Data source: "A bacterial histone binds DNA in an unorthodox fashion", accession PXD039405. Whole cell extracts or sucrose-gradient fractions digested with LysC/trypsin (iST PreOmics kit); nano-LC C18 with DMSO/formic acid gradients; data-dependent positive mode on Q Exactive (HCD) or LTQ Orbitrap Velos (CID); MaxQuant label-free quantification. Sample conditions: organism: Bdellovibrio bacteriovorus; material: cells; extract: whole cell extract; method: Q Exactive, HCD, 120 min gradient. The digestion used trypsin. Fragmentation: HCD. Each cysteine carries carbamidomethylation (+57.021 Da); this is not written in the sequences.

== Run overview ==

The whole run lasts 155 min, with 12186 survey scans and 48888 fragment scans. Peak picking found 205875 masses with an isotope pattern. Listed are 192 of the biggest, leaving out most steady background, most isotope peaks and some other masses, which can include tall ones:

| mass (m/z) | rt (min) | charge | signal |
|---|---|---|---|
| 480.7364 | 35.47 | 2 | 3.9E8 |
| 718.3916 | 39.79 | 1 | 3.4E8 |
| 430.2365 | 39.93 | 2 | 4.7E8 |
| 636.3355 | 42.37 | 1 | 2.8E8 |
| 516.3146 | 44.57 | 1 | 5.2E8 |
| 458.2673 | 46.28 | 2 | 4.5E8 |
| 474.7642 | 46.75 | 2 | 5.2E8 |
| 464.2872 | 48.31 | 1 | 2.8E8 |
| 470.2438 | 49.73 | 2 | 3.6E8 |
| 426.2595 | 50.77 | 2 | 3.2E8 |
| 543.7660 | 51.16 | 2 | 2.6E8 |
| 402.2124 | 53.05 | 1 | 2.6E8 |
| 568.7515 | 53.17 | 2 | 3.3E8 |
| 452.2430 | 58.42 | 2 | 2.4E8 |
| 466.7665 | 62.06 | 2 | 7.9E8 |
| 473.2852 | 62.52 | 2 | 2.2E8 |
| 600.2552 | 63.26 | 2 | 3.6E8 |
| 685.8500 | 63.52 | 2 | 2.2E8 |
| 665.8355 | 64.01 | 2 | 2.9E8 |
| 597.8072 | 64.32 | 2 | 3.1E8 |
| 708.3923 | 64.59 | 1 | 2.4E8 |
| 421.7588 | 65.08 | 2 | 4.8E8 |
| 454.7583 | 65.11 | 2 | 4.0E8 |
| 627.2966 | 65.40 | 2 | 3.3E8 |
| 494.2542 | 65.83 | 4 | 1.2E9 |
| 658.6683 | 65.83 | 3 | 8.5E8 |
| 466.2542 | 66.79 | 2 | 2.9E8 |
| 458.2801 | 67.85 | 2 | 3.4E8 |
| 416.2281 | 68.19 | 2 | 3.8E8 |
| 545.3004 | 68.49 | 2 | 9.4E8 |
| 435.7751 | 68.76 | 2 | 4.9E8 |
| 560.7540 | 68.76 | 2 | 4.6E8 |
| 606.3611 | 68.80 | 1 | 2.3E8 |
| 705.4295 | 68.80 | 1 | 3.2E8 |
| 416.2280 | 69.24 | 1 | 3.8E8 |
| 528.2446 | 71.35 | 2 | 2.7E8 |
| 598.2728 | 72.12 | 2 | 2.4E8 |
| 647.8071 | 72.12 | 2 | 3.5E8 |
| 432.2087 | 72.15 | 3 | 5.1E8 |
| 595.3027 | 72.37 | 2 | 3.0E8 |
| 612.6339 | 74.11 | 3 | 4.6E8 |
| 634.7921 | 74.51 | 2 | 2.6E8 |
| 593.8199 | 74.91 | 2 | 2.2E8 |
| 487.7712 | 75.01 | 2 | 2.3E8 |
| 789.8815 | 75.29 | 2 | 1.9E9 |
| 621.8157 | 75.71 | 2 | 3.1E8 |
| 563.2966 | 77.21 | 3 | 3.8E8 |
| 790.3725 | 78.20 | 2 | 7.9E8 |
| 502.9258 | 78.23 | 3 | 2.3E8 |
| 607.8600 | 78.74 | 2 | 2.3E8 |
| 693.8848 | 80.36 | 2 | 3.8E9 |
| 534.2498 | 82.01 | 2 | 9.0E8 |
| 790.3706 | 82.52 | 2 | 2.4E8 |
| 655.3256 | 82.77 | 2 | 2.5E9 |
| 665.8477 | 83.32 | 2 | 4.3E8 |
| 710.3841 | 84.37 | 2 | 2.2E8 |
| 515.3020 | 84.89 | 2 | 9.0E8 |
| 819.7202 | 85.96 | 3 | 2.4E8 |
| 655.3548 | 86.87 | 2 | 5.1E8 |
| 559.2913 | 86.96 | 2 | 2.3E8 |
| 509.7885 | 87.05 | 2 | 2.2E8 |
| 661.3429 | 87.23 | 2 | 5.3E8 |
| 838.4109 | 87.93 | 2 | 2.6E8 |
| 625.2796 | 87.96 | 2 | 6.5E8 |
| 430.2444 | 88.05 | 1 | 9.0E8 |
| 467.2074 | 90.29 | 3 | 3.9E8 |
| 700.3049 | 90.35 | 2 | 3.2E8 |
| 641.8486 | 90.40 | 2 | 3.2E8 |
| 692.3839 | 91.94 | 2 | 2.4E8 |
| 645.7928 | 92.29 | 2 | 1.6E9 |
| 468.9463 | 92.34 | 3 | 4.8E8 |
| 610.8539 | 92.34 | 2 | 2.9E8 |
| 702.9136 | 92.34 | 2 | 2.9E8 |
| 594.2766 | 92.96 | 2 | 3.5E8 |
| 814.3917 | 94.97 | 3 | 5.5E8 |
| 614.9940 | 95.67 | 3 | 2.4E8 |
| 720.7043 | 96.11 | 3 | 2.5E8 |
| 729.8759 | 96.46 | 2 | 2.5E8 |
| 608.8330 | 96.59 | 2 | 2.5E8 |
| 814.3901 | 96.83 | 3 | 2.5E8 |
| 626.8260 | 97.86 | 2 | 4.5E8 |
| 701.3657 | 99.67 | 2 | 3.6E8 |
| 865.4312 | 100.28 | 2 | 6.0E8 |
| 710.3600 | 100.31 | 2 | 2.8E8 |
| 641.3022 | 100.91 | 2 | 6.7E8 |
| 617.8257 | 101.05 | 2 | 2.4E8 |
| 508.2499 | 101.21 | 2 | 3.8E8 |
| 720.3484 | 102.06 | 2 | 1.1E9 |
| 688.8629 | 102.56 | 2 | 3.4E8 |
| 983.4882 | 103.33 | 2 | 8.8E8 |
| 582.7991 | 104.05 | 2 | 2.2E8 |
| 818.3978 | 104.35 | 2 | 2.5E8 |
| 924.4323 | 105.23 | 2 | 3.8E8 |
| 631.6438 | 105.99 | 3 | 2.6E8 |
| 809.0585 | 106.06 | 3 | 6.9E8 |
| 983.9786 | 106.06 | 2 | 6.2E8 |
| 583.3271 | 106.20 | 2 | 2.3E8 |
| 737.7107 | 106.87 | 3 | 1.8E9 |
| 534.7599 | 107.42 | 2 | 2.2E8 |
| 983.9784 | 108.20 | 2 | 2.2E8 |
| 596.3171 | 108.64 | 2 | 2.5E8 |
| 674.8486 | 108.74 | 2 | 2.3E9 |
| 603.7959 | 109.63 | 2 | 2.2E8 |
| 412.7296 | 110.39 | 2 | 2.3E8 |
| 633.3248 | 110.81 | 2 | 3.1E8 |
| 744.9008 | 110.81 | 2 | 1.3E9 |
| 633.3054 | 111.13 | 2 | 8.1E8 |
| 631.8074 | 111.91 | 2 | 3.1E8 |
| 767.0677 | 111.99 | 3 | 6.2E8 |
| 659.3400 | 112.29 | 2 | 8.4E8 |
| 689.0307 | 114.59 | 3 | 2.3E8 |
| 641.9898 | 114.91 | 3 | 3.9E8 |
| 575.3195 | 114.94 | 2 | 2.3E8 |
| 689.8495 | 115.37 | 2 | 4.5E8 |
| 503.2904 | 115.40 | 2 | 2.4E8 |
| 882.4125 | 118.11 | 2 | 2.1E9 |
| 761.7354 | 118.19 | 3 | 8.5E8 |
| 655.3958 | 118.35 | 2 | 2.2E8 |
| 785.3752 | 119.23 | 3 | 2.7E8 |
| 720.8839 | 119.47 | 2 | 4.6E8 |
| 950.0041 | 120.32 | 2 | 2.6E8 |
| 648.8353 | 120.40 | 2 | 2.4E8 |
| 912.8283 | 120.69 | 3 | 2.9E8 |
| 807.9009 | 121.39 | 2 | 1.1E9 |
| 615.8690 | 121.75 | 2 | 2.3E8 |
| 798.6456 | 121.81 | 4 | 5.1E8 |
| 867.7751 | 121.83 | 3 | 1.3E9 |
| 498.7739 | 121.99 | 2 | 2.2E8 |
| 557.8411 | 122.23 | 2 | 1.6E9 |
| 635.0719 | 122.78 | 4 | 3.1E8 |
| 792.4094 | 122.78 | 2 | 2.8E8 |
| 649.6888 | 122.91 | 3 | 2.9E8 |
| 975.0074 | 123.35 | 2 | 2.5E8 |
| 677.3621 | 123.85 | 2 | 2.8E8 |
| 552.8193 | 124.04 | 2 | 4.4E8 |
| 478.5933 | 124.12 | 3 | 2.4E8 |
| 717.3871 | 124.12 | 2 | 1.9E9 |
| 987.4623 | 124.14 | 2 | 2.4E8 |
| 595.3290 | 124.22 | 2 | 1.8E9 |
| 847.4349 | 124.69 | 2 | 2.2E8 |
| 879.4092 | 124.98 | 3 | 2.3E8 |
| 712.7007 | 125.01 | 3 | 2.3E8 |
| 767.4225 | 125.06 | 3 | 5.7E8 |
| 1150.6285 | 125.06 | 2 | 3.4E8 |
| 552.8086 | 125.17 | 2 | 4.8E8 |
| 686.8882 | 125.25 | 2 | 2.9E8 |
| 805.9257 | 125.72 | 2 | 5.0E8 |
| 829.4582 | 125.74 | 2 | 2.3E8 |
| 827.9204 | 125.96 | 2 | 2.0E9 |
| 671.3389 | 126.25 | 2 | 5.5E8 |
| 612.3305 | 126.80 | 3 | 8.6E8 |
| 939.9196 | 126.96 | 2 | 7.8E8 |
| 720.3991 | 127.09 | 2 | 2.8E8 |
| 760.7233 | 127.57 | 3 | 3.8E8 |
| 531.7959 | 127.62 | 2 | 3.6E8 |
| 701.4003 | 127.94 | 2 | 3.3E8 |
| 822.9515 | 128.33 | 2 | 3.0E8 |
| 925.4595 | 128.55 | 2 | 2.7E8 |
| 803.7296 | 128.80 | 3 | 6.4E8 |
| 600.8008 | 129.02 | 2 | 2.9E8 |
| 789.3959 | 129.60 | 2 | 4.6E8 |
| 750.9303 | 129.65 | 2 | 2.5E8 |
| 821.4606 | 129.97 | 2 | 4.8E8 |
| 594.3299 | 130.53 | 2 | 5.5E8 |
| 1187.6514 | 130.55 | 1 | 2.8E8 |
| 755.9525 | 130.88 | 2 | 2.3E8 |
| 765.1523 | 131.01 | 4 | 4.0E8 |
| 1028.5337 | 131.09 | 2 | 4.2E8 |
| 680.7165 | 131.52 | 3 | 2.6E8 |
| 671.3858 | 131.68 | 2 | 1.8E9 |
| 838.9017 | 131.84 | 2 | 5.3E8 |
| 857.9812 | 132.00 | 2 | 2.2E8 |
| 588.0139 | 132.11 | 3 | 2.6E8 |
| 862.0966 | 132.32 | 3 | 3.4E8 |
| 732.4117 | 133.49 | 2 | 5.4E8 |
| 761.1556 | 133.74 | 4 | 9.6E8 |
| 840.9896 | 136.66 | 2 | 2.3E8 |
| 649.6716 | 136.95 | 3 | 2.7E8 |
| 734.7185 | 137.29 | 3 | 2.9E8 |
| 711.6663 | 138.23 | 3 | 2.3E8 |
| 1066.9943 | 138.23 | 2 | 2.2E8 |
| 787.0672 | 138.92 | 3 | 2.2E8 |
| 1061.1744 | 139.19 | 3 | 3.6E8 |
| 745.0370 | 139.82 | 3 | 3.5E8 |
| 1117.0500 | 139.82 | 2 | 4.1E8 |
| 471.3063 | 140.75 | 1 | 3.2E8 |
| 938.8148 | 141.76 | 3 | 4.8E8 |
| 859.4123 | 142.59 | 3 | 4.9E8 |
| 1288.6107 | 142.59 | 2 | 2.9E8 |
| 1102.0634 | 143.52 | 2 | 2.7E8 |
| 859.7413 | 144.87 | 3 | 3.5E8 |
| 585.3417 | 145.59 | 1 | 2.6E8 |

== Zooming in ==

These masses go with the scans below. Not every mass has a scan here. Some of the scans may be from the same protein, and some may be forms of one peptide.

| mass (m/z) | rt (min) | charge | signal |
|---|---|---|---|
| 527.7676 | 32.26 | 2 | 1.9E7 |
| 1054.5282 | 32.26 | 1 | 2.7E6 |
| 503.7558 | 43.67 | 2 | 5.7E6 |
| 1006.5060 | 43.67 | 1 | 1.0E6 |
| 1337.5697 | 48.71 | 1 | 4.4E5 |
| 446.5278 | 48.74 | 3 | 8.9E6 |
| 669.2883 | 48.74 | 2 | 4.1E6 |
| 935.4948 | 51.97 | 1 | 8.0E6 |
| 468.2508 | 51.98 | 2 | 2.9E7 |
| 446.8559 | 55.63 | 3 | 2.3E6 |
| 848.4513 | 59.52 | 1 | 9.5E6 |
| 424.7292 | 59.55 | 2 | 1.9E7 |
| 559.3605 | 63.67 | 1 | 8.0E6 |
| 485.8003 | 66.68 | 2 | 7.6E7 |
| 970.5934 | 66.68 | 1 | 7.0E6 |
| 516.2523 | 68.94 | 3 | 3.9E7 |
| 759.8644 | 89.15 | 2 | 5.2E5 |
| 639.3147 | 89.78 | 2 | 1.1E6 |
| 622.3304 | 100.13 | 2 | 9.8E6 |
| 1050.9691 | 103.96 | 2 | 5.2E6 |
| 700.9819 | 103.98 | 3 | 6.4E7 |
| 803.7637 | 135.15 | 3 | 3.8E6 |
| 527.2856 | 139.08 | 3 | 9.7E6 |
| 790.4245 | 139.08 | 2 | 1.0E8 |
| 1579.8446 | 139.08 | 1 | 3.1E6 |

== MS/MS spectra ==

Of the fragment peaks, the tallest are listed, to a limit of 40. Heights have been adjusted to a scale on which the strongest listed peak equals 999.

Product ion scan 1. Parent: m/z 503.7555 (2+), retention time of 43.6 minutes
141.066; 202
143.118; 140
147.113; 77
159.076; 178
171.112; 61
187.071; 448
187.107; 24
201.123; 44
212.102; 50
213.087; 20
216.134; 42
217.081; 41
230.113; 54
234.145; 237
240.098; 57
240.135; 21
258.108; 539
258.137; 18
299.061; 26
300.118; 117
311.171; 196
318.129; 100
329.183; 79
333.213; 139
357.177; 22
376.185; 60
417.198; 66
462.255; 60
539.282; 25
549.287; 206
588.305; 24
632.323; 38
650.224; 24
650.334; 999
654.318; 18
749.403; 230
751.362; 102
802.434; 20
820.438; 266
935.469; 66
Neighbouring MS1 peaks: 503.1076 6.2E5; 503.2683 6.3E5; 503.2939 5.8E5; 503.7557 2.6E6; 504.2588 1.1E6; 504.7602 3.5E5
Assigned peaks:
- y6, 650.334
- b3, 258.108
- b2, 187.071
- y8, 820.438
- y2, 234.145
- y7, 749.403
- y5, 549.287
- a2, 159.076
- internal AV-CO, 143.118
- y3, 333.213
- internal TSE-H2O, 300.118
- internal TSE, 318.129
- a4, 329.183
- y1, 147.113
- internal VTSE, 417.198
- y9, 935.469
- internal AV, 171.112
- y4, 462.255
- b3-H2O, 240.098
- a3, 230.113
- internal VT, 201.123
- y2-H2O, 216.134
- internal SE, 217.081
- y6-H2O, 632.323
- internal VS, 187.107
- b4, 357.177
- y8-H2O, 802.434
Suggested sequence: ADAVTSEVSK
Match probability: 99%
From: Putative phosphoenolpyruvate carboxylase (Bd1052, Q6MP17)

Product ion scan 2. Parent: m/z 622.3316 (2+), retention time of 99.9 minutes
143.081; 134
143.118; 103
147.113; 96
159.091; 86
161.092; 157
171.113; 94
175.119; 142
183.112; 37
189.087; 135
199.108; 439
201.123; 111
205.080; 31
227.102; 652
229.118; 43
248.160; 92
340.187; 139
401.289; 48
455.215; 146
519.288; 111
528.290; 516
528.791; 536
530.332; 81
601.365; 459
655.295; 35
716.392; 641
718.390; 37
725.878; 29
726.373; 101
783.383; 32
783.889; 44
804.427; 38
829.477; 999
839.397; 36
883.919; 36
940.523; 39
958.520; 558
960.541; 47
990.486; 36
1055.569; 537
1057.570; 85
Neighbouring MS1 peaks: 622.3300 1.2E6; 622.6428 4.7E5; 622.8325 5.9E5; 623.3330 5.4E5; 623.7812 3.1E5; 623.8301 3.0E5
Assigned peaks:
- y7, 829.477
- internal PE, 227.102
- y6, 716.392
- y8, 958.520
- y9, 1055.569
- y9^2+ isotope, 528.791
- y9^2+, 528.290
- y5, 601.365
- internal TP, 199.108
- a2, 161.092
- internal PELD, 455.215
- y1, 175.119
- internal PEL, 340.187
- b2, 189.087
- internal LD-CO, 201.123
- y9-H2O^2+, 519.288
- internal TP-CO, 171.113
- y4, 530.332
- y3, 401.289
- internal LD, 229.118
- internal PELDAE, 655.295
Suggested sequence: STPELDAEILR
Match probability: 99%
From: Putative phosphoenolpyruvate carboxylase (Bd1052, Q6MP17)

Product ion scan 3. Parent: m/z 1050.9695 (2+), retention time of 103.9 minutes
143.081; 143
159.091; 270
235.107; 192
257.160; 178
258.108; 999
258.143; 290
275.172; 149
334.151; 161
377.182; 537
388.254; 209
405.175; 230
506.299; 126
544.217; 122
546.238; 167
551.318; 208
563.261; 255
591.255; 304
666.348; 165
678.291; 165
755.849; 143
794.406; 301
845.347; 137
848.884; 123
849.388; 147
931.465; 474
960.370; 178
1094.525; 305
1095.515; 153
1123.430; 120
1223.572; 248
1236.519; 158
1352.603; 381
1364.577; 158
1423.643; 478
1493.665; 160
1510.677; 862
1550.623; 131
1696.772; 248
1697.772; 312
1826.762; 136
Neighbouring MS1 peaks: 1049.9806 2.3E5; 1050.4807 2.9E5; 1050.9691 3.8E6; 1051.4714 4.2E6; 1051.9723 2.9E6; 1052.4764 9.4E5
Assigned peaks:
- b3, 258.108
- y12, 1510.677
- a4, 377.182
- y11, 1423.643
- y7, 931.465
- y10, 1352.603
- y13 isotope, 1697.772
- y8, 1094.525
- b5, 591.255
- y6, 794.406
- y2-NH3, 258.143
- immonium W, 159.091
- a5, 563.261
- y13, 1696.772
- y9, 1223.572
- b4, 405.175
- y3, 388.254
- y4, 551.318
- y2-H2O, 257.160
- b6, 678.291
- y5, 666.348
- y12-NH3, 1493.665
- y2, 275.172
- y13^2+ isotope, 849.388
- b2, 143.081
- y12^2+, 755.849
- b15, 1826.762
- b13, 1550.623
- y13^2+, 848.884
- internal YHQD, 544.217
Suggested sequence: AADFWSAEEYHQDYLQK
Match probability: 99%
From: Peptide methionine sulfoxide reductase MsrA (msrA, Q6MP12)

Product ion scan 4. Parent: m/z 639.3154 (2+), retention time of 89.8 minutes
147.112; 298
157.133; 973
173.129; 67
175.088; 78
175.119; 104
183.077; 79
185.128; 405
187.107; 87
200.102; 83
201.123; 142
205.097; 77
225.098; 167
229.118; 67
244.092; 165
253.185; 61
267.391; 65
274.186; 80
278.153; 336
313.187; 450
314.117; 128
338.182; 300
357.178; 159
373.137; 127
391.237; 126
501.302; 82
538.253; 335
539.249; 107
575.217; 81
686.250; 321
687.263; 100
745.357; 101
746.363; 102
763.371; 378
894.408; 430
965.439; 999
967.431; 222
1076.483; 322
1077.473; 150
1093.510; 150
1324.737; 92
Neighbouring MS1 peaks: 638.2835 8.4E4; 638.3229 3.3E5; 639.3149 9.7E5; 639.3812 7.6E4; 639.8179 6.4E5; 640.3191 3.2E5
Assigned peaks:
- y8, 965.439
- a2, 157.133
- b3, 313.187
- y7, 894.408
- b2, 185.128
- y6, 763.371
- y2, 278.153
- y9-H2O^2+, 538.253
- y9-NH3, 1076.483
- y1, 147.112
- internal EN, 244.092
- internal NEI, 357.178
- y9, 1093.510
- internal ENE, 373.137
- y3, 391.237
- y6-H2O, 745.357
- internal QA, 200.102
Suggested sequence: ALQAMENEIMK
Match probability: 99%
From: Transcriptional regulator (Bd2225, Q6ML01)

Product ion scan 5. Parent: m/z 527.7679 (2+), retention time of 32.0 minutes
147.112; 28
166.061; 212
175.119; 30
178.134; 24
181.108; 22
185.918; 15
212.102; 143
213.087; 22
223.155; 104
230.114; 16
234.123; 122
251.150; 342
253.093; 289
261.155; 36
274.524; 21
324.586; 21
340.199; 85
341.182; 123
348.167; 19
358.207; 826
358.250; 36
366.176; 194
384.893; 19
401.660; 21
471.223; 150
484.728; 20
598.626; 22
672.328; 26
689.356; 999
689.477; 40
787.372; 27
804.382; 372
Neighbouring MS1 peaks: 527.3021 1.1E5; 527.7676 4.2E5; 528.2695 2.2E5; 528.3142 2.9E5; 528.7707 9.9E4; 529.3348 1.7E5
Assigned peaks:
- y6, 689.356
- y7, 804.382
- b2, 251.150
- internal HD, 253.093
- b3, 366.176
- y8^2+, 471.223
- a2, 223.155
- y1, 175.119
- y6-NH3, 672.328
- internal DP, 213.087
- b3-H2O, 348.167
Suggested sequence: IHDPTTTNR
Match probability: 99%
From: Peptide methionine sulfoxide reductase MsrA (msrA, Q6MP12)

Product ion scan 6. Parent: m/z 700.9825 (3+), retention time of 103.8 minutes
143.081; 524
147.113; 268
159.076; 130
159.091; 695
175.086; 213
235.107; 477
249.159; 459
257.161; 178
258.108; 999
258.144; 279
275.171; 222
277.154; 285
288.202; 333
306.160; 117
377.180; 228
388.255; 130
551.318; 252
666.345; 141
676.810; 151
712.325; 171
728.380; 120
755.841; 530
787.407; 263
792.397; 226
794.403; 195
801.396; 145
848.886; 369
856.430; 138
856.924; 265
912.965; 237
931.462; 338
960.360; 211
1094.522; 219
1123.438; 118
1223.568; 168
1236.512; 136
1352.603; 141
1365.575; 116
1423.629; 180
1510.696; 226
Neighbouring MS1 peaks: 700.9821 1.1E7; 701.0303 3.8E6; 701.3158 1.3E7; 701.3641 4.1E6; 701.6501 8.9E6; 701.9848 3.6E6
The same neutral mass as scan 3, at another charge and at about the same time. Shared peaks include that scan's y5, y6, y7, y8, y9, y10, y12^2+ and y13^2+.
Assigned peaks:
- b3, 258.108
- immonium W, 159.091
- y12^2+, 755.841
- b2, 143.081
- internal YL-CO, 249.159
- y13^2+, 848.886
- y7, 931.462
- internal YL, 277.154
- y2-NH3, 258.144
- y1, 147.113
- y4, 551.318
- y2, 275.171
- y8, 1094.522
- y6, 794.403
- y2-H2O, 257.161
- y11^2+, 712.325
- y9, 1223.568
- y10^2+, 676.810
- y10, 1352.603
- y5, 666.345
- internal SA, 159.076
- y3, 388.255
Suggested sequence: AADFWSAEEYHQDYLQK
Match probability: 99%
From: Peptide methionine sulfoxide reductase MsrA (msrA, Q6MP12)

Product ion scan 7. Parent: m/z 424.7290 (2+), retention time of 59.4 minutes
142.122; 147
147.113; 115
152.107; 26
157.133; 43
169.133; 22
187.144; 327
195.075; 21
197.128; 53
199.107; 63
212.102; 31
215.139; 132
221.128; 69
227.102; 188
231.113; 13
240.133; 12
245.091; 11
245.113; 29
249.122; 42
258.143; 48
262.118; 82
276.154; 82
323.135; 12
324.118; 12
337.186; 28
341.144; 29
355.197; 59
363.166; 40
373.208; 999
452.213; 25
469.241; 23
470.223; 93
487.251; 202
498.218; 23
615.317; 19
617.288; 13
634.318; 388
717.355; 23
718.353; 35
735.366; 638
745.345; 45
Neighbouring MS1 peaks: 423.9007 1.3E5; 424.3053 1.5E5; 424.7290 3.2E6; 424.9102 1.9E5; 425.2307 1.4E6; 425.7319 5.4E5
Assigned peaks:
- y3, 373.208
- y6, 735.366
- y5, 634.318
- a2, 187.144
- y4, 487.251
- internal PE, 227.102
- b2, 215.139
- y1, 147.113
- y4-NH3, 470.223
- internal FN, 262.118
- y2, 276.154
- internal TF-CO, 221.128
- internal PE-CO, 199.107
- y3-H2O, 355.197
- b2-H2O, 197.128
- y2-H2O, 258.143
- internal TF, 249.122
- internal TFN, 363.166
- internal NP, 212.102
- internal NPE, 341.144
- y6-H2O, 717.355
- y4-H2O, 469.241
- internal TF-H2O, 231.113
- y5-NH3, 617.288
- internal NPE-H2O, 323.135
Suggested sequence: ITFNPEK
Match probability: 99%
From: Peptide methionine sulfoxide reductase MsrA (msrA, Q6MP12)

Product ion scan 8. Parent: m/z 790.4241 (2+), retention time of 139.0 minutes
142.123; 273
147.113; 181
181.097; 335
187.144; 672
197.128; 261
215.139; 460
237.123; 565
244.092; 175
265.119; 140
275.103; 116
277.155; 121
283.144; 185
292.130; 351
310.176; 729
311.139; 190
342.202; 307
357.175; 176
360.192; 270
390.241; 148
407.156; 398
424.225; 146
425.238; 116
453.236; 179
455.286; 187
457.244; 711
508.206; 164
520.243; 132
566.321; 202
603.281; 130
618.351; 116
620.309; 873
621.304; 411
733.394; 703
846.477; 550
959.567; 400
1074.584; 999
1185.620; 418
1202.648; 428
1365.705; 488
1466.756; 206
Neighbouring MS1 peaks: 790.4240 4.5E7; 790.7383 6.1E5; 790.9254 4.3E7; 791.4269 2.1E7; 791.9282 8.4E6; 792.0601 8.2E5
Assigned peaks:
- y8, 1074.584
- y4, 620.309
- y2, 310.176
- y3, 457.244
- y5, 733.394
- a2, 187.144
- internal TY-CO, 237.123
- y6, 846.477
- y10, 1365.705
- b2, 215.139
- y9, 1202.648
- y9-NH3, 1185.620
- y7, 959.567
- internal YQD, 407.156
- internal YQ, 292.130
- internal DLL, 342.202
- b3-H2O, 360.192
- b2-H2O, 197.128
- y11, 1466.756
- internal YF, 311.139
- internal DLLL, 455.286
- internal YF-CO, 283.144
- y1, 147.113
- internal QDL, 357.175
- internal QD, 244.092
- internal TYQD, 508.206
- internal LLY, 390.241
- internal LYF, 424.225
- internal TY, 265.119
- internal YQDL, 520.243
- b5-H2O, 603.281
- internal LY, 277.155
Suggested sequence: ITYQDLLLYFYK
Match probability: 99%
From: Peptide methionine sulfoxide reductase MsrA (msrA, Q6MP12)

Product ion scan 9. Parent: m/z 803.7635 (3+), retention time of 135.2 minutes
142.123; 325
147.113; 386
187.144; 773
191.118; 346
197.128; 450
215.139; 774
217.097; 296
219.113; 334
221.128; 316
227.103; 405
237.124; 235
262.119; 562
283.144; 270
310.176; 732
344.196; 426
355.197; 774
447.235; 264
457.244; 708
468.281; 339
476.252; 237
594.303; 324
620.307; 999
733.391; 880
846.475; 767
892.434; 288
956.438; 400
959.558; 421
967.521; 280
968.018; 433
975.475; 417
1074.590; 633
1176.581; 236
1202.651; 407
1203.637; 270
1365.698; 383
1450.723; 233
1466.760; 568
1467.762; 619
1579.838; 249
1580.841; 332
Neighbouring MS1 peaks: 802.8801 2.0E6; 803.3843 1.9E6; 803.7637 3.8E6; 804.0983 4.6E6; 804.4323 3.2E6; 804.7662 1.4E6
Compared with scan 8, this peptide measures about 829.44 Da heavier. Recurring here: that scan's y4, y5, y6, y7, y8, y9, y10 and y11.
Assigned peaks:
- y4, 620.307
- y5, 733.391
- b2, 215.139
- internal PEK, 355.197
- a2, 187.144
- y6, 846.475
- y2, 310.176
- y3, 457.244
- y8, 1074.590
- y11 isotope, 1467.762
- y11, 1466.760
- internal FN, 262.119
- b2-H2O, 197.128
- b16-H2O^2+, 968.018
- b3-H2O, 344.196
- y7, 959.558
- y9, 1202.651
- internal PE, 227.103
- y1, 147.113
- y10, 1365.698
- internal PEKI, 468.281
- y12 isotope, 1580.841
- y15^2+, 967.521
- y12, 1579.838
- b4, 476.252
- b12, 1450.723
Suggested sequence: ITFNPEKITYQDLLLYFYK
Match probability: 99%
From: Peptide methionine sulfoxide reductase MsrA (msrA, Q6MP12)

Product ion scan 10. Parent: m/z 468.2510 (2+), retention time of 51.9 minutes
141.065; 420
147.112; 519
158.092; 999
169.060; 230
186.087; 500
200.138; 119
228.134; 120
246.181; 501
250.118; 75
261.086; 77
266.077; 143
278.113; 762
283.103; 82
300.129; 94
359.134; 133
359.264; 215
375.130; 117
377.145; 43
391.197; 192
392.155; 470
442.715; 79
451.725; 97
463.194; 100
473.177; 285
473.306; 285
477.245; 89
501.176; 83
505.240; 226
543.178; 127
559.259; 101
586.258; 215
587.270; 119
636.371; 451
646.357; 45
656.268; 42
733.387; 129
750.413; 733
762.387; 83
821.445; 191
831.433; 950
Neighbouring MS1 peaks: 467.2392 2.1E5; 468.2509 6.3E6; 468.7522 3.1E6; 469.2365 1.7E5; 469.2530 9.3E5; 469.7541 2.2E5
Assigned peaks:
- a2, 158.092
- internal NY, 278.113
- y6, 750.413
- y1, 147.112
- y2, 246.181
- b2, 186.087
- internal NYN, 392.155
- y5, 636.371
- y4, 473.306
- b2-NH3, 169.060
- internal NYNI, 505.240
- y3, 359.264
- internal YNI, 391.197
- y7, 821.445
- y6-NH3, 733.387
- internal NI, 228.134
- internal NI-CO, 200.138
- b4, 463.194
- b3, 300.129
- b3-NH3, 283.103
- internal NY-CO, 250.118
Suggested sequence: NANYNIVK
Match probability: 99%
From: Peptide methionine sulfoxide reductase MsrA (msrA, Q6MP12)

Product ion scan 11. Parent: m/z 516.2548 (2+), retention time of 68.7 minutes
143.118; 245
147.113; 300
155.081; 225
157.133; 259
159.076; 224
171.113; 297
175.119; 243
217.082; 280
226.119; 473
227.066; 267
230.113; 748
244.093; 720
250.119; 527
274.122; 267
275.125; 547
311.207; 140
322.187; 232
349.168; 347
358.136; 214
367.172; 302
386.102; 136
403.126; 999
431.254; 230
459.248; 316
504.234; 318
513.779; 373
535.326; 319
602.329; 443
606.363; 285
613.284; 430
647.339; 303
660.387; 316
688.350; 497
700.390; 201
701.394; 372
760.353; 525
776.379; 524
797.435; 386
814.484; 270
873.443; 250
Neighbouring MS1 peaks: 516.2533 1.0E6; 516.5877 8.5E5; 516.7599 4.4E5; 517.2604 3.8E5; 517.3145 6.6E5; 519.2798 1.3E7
Assigned peaks:
- y6, 760.353
- y5, 613.284
- y3, 349.168
- y1, 147.113
- y7, 873.443
- b2, 159.076
Suggested sequence: SAIFYTSDK
Match probability: 90%
From: Peptide methionine sulfoxide reductase MsrA (msrA, Q6MP12)

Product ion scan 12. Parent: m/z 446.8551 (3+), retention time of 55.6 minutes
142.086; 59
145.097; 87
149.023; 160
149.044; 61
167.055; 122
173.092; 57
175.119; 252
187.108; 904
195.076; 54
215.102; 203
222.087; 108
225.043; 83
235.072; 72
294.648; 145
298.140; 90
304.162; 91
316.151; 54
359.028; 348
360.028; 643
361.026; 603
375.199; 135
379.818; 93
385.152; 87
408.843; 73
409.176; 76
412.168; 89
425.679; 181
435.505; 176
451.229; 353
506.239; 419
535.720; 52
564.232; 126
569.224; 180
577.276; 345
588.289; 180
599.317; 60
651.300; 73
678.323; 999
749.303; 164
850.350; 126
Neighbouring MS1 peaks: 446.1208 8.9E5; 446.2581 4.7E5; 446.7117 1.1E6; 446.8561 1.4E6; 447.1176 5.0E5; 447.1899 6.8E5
Assigned peaks: none made
Suggested sequence: unknown

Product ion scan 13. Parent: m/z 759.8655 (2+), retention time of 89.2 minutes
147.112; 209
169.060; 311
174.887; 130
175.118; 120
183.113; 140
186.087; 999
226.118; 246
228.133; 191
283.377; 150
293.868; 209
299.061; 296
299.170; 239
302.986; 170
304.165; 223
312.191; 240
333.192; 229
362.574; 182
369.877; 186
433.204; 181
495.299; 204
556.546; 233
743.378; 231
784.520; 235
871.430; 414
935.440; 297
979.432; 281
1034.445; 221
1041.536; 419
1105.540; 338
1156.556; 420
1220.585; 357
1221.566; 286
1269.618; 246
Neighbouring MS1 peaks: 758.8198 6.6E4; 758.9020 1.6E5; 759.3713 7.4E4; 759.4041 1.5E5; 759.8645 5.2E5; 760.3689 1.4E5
Assigned peaks:
- b2, 186.087
- y10-CH4SO, 1156.556
- y9-CH4SO, 1041.536
- y7-CH4SO, 871.430
- y9, 1105.540
- b2-NH3, 169.060
- y7, 935.440
- b3, 299.170
- y2, 304.165
- y3, 433.204
- y1, 175.118
Suggested sequence: GQLDGIQNM[+15.9949]IEER
Match probability: 99%
From: Transcriptional regulator (Bd2225, Q6ML01)

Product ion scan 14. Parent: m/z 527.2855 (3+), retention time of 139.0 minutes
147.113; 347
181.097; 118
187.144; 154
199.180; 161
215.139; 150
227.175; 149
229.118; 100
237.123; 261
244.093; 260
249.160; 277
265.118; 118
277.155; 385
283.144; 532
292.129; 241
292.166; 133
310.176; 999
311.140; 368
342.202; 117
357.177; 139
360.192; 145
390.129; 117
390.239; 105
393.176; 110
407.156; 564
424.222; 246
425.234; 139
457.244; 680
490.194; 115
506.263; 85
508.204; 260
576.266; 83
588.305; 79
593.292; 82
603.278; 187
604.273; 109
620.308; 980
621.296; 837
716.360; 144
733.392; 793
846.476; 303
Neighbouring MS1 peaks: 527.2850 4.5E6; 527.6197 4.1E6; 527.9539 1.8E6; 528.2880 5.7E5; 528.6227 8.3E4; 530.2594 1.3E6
The same neutral mass as scan 8, at another charge and at about the same time. The peaks in common include scan 8's b2, y1, y2, y3, y4, y5 and y6.
Assigned peaks:
- y2, 310.176
- y4, 620.308
- y5, 733.392
- y3, 457.244
- internal YQD, 407.156
- internal YF-CO, 283.144
- internal LY, 277.155
- internal YF, 311.140
- y1, 147.113
- y6, 846.476
- internal LY-CO, 249.160
- internal TY-CO, 237.123
- internal TYQD, 508.204
- internal QD, 244.093
- internal LYF, 424.222
- internal YQ, 292.129
- b5-H2O, 603.278
- internal LL-CO, 199.180
- a2, 187.144
- b2, 215.139
- internal LL, 227.175
- b3-H2O, 360.192
- b6-H2O, 716.360
- internal QDL, 357.177
- y2-H2O, 292.166
- internal TY, 265.118
- internal DLL, 342.202
- internal TYQ, 393.176
- internal LLY, 390.239
- internal DL, 229.118
- b4, 506.263
Suggested sequence: ITYQDLLLYFYK
Match probability: 99%
From: Peptide methionine sulfoxide reductase MsrA (msrA, Q6MP12)

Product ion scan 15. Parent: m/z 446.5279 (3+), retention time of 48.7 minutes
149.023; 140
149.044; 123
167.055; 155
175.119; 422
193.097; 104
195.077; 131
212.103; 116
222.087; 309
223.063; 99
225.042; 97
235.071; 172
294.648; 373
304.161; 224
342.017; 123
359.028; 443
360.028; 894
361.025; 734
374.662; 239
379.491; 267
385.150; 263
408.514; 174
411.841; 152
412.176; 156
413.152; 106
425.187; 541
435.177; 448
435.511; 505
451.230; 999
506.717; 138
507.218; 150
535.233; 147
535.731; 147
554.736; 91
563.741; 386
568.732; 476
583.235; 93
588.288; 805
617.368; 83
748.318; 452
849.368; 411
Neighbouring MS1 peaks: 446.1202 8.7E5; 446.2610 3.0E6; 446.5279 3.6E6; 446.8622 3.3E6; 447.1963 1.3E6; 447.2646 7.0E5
Assigned peaks:
- y3, 451.230
- y4, 588.288
- y6^2+, 425.187
- y5, 748.318
- y1, 175.119
- y6, 849.368
- y9^2+, 563.741
- y4^2+, 294.648
- y5^2+, 374.662
- y2, 304.161
- y10^3+, 408.514
- y7^2+ isotope, 507.218
- y8^2+, 535.233
- y8^2+ isotope, 535.731
- y7^2+, 506.717
- b2-NH3, 195.077
- b2, 212.103
- y9-H2O^2+, 554.736
Suggested sequence: NPGGYTCHFER
Match probability: 99%
From: Peptide methionine sulfoxide reductase MsrA (msrA, Q6MP12)

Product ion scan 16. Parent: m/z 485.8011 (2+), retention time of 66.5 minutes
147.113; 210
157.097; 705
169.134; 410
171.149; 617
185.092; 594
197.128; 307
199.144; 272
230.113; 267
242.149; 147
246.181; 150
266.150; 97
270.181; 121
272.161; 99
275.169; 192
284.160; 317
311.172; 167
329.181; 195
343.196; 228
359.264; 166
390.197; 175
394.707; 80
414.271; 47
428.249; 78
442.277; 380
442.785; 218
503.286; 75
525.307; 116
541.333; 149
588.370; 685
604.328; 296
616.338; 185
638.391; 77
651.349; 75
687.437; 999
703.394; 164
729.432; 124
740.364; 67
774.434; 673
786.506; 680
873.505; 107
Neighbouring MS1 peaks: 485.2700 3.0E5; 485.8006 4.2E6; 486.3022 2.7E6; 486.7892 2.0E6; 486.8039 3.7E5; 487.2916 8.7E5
Assigned peaks:
- y6, 687.437
- a2, 157.097
- y5, 588.370
- y7, 786.506
- b2, 185.092
- internal PV-CO, 169.134
- b3, 284.160
- internal PV, 197.128
- internal TQ, 230.113
- internal TQI, 343.196
- y1, 147.113
- internal VTQ, 329.181
- internal VTQ-H2O, 311.172
- y3, 359.264
- y2, 246.181
- internal QI, 242.149
- b3-H2O, 266.150
- internal VVTQ, 428.249
Suggested sequence: SPVVTQIVK
Match probability: 99%
From: Peptide methionine sulfoxide reductase MsrA (msrA, Q6MP12)
Likely interfering peptide: VVAVTIDAGK [z=2] - b2 199.144, b3 270.181, y3 275.169, y4 390.197, y6 604.328, y7 703.394, y8 774.434, y9 873.505

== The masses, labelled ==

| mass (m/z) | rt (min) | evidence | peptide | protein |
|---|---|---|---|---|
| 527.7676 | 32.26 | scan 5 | IHDPTTTNR | msrA |
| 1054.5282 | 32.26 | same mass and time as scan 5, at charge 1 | IHDPTTTNR | msrA |
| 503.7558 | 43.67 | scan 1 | ADAVTSEVSK | Putative phosphoenolpyruvate carboxylase (Q6MP17) |
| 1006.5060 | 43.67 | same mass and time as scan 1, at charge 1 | ADAVTSEVSK | Putative phosphoenolpyruvate carboxylase (Q6MP17) |
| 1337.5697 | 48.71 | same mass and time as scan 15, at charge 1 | NPGGYTCHFER | msrA |
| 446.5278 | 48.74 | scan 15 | NPGGYTCHFER | msrA |
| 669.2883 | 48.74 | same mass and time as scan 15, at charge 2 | NPGGYTCHFER | msrA |
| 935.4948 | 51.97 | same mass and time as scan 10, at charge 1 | NANYNIVK | msrA |
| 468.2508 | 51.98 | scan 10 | NANYNIVK | msrA |
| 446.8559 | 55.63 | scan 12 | no label | - |
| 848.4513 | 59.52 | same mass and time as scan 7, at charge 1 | ITFNPEK | msrA |
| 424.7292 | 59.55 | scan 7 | ITFNPEK | msrA |
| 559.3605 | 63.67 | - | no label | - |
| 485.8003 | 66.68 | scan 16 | SPVVTQIVK | msrA |
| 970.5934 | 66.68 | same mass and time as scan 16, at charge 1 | SPVVTQIVK | msrA |
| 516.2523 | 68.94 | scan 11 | SAIFYTSDK | msrA |
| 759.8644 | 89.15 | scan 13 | GQLDGIQNM[+15.9949]IEER | Transcriptional regulator (Q6ML01) |
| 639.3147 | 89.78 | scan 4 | ALQAMENEIMK | Transcriptional regulator (Q6ML01) |
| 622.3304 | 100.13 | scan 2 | STPELDAEILR | Putative phosphoenolpyruvate carboxylase (Q6MP17) |
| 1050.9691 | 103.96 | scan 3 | AADFWSAEEYHQDYLQK | msrA |
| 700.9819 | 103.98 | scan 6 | AADFWSAEEYHQDYLQK | msrA |
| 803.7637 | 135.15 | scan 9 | ITFNPEKITYQDLLLYFYK | msrA |
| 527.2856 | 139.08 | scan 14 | ITYQDLLLYFYK | msrA |
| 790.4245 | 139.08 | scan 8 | ITYQDLLLYFYK | msrA |
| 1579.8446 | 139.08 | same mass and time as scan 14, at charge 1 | ITYQDLLLYFYK | msrA |

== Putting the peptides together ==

- Scans 1 and 2: 2 peptides of Putative phosphoenolpyruvate carboxylase (Bd1052, Q6MP17). These scans cover residues 21-30 and 74-84 of its 144 residues.
- Scans 3, 5, 6, 7, 8, 9, 10, 11, 14, 15 and 16: 9 peptides of Peptide methionine sulfoxide reductase MsrA (msrA, Q6MP12). These scans cover residues 73-80, 92-119, 130-138 and 158-194 of its 200 residues.
- Scans 4 and 13: 2 peptides of Transcriptional regulator (Bd2225, Q6ML01). These scans cover residues 23-35 and 51-61 of its 93 residues.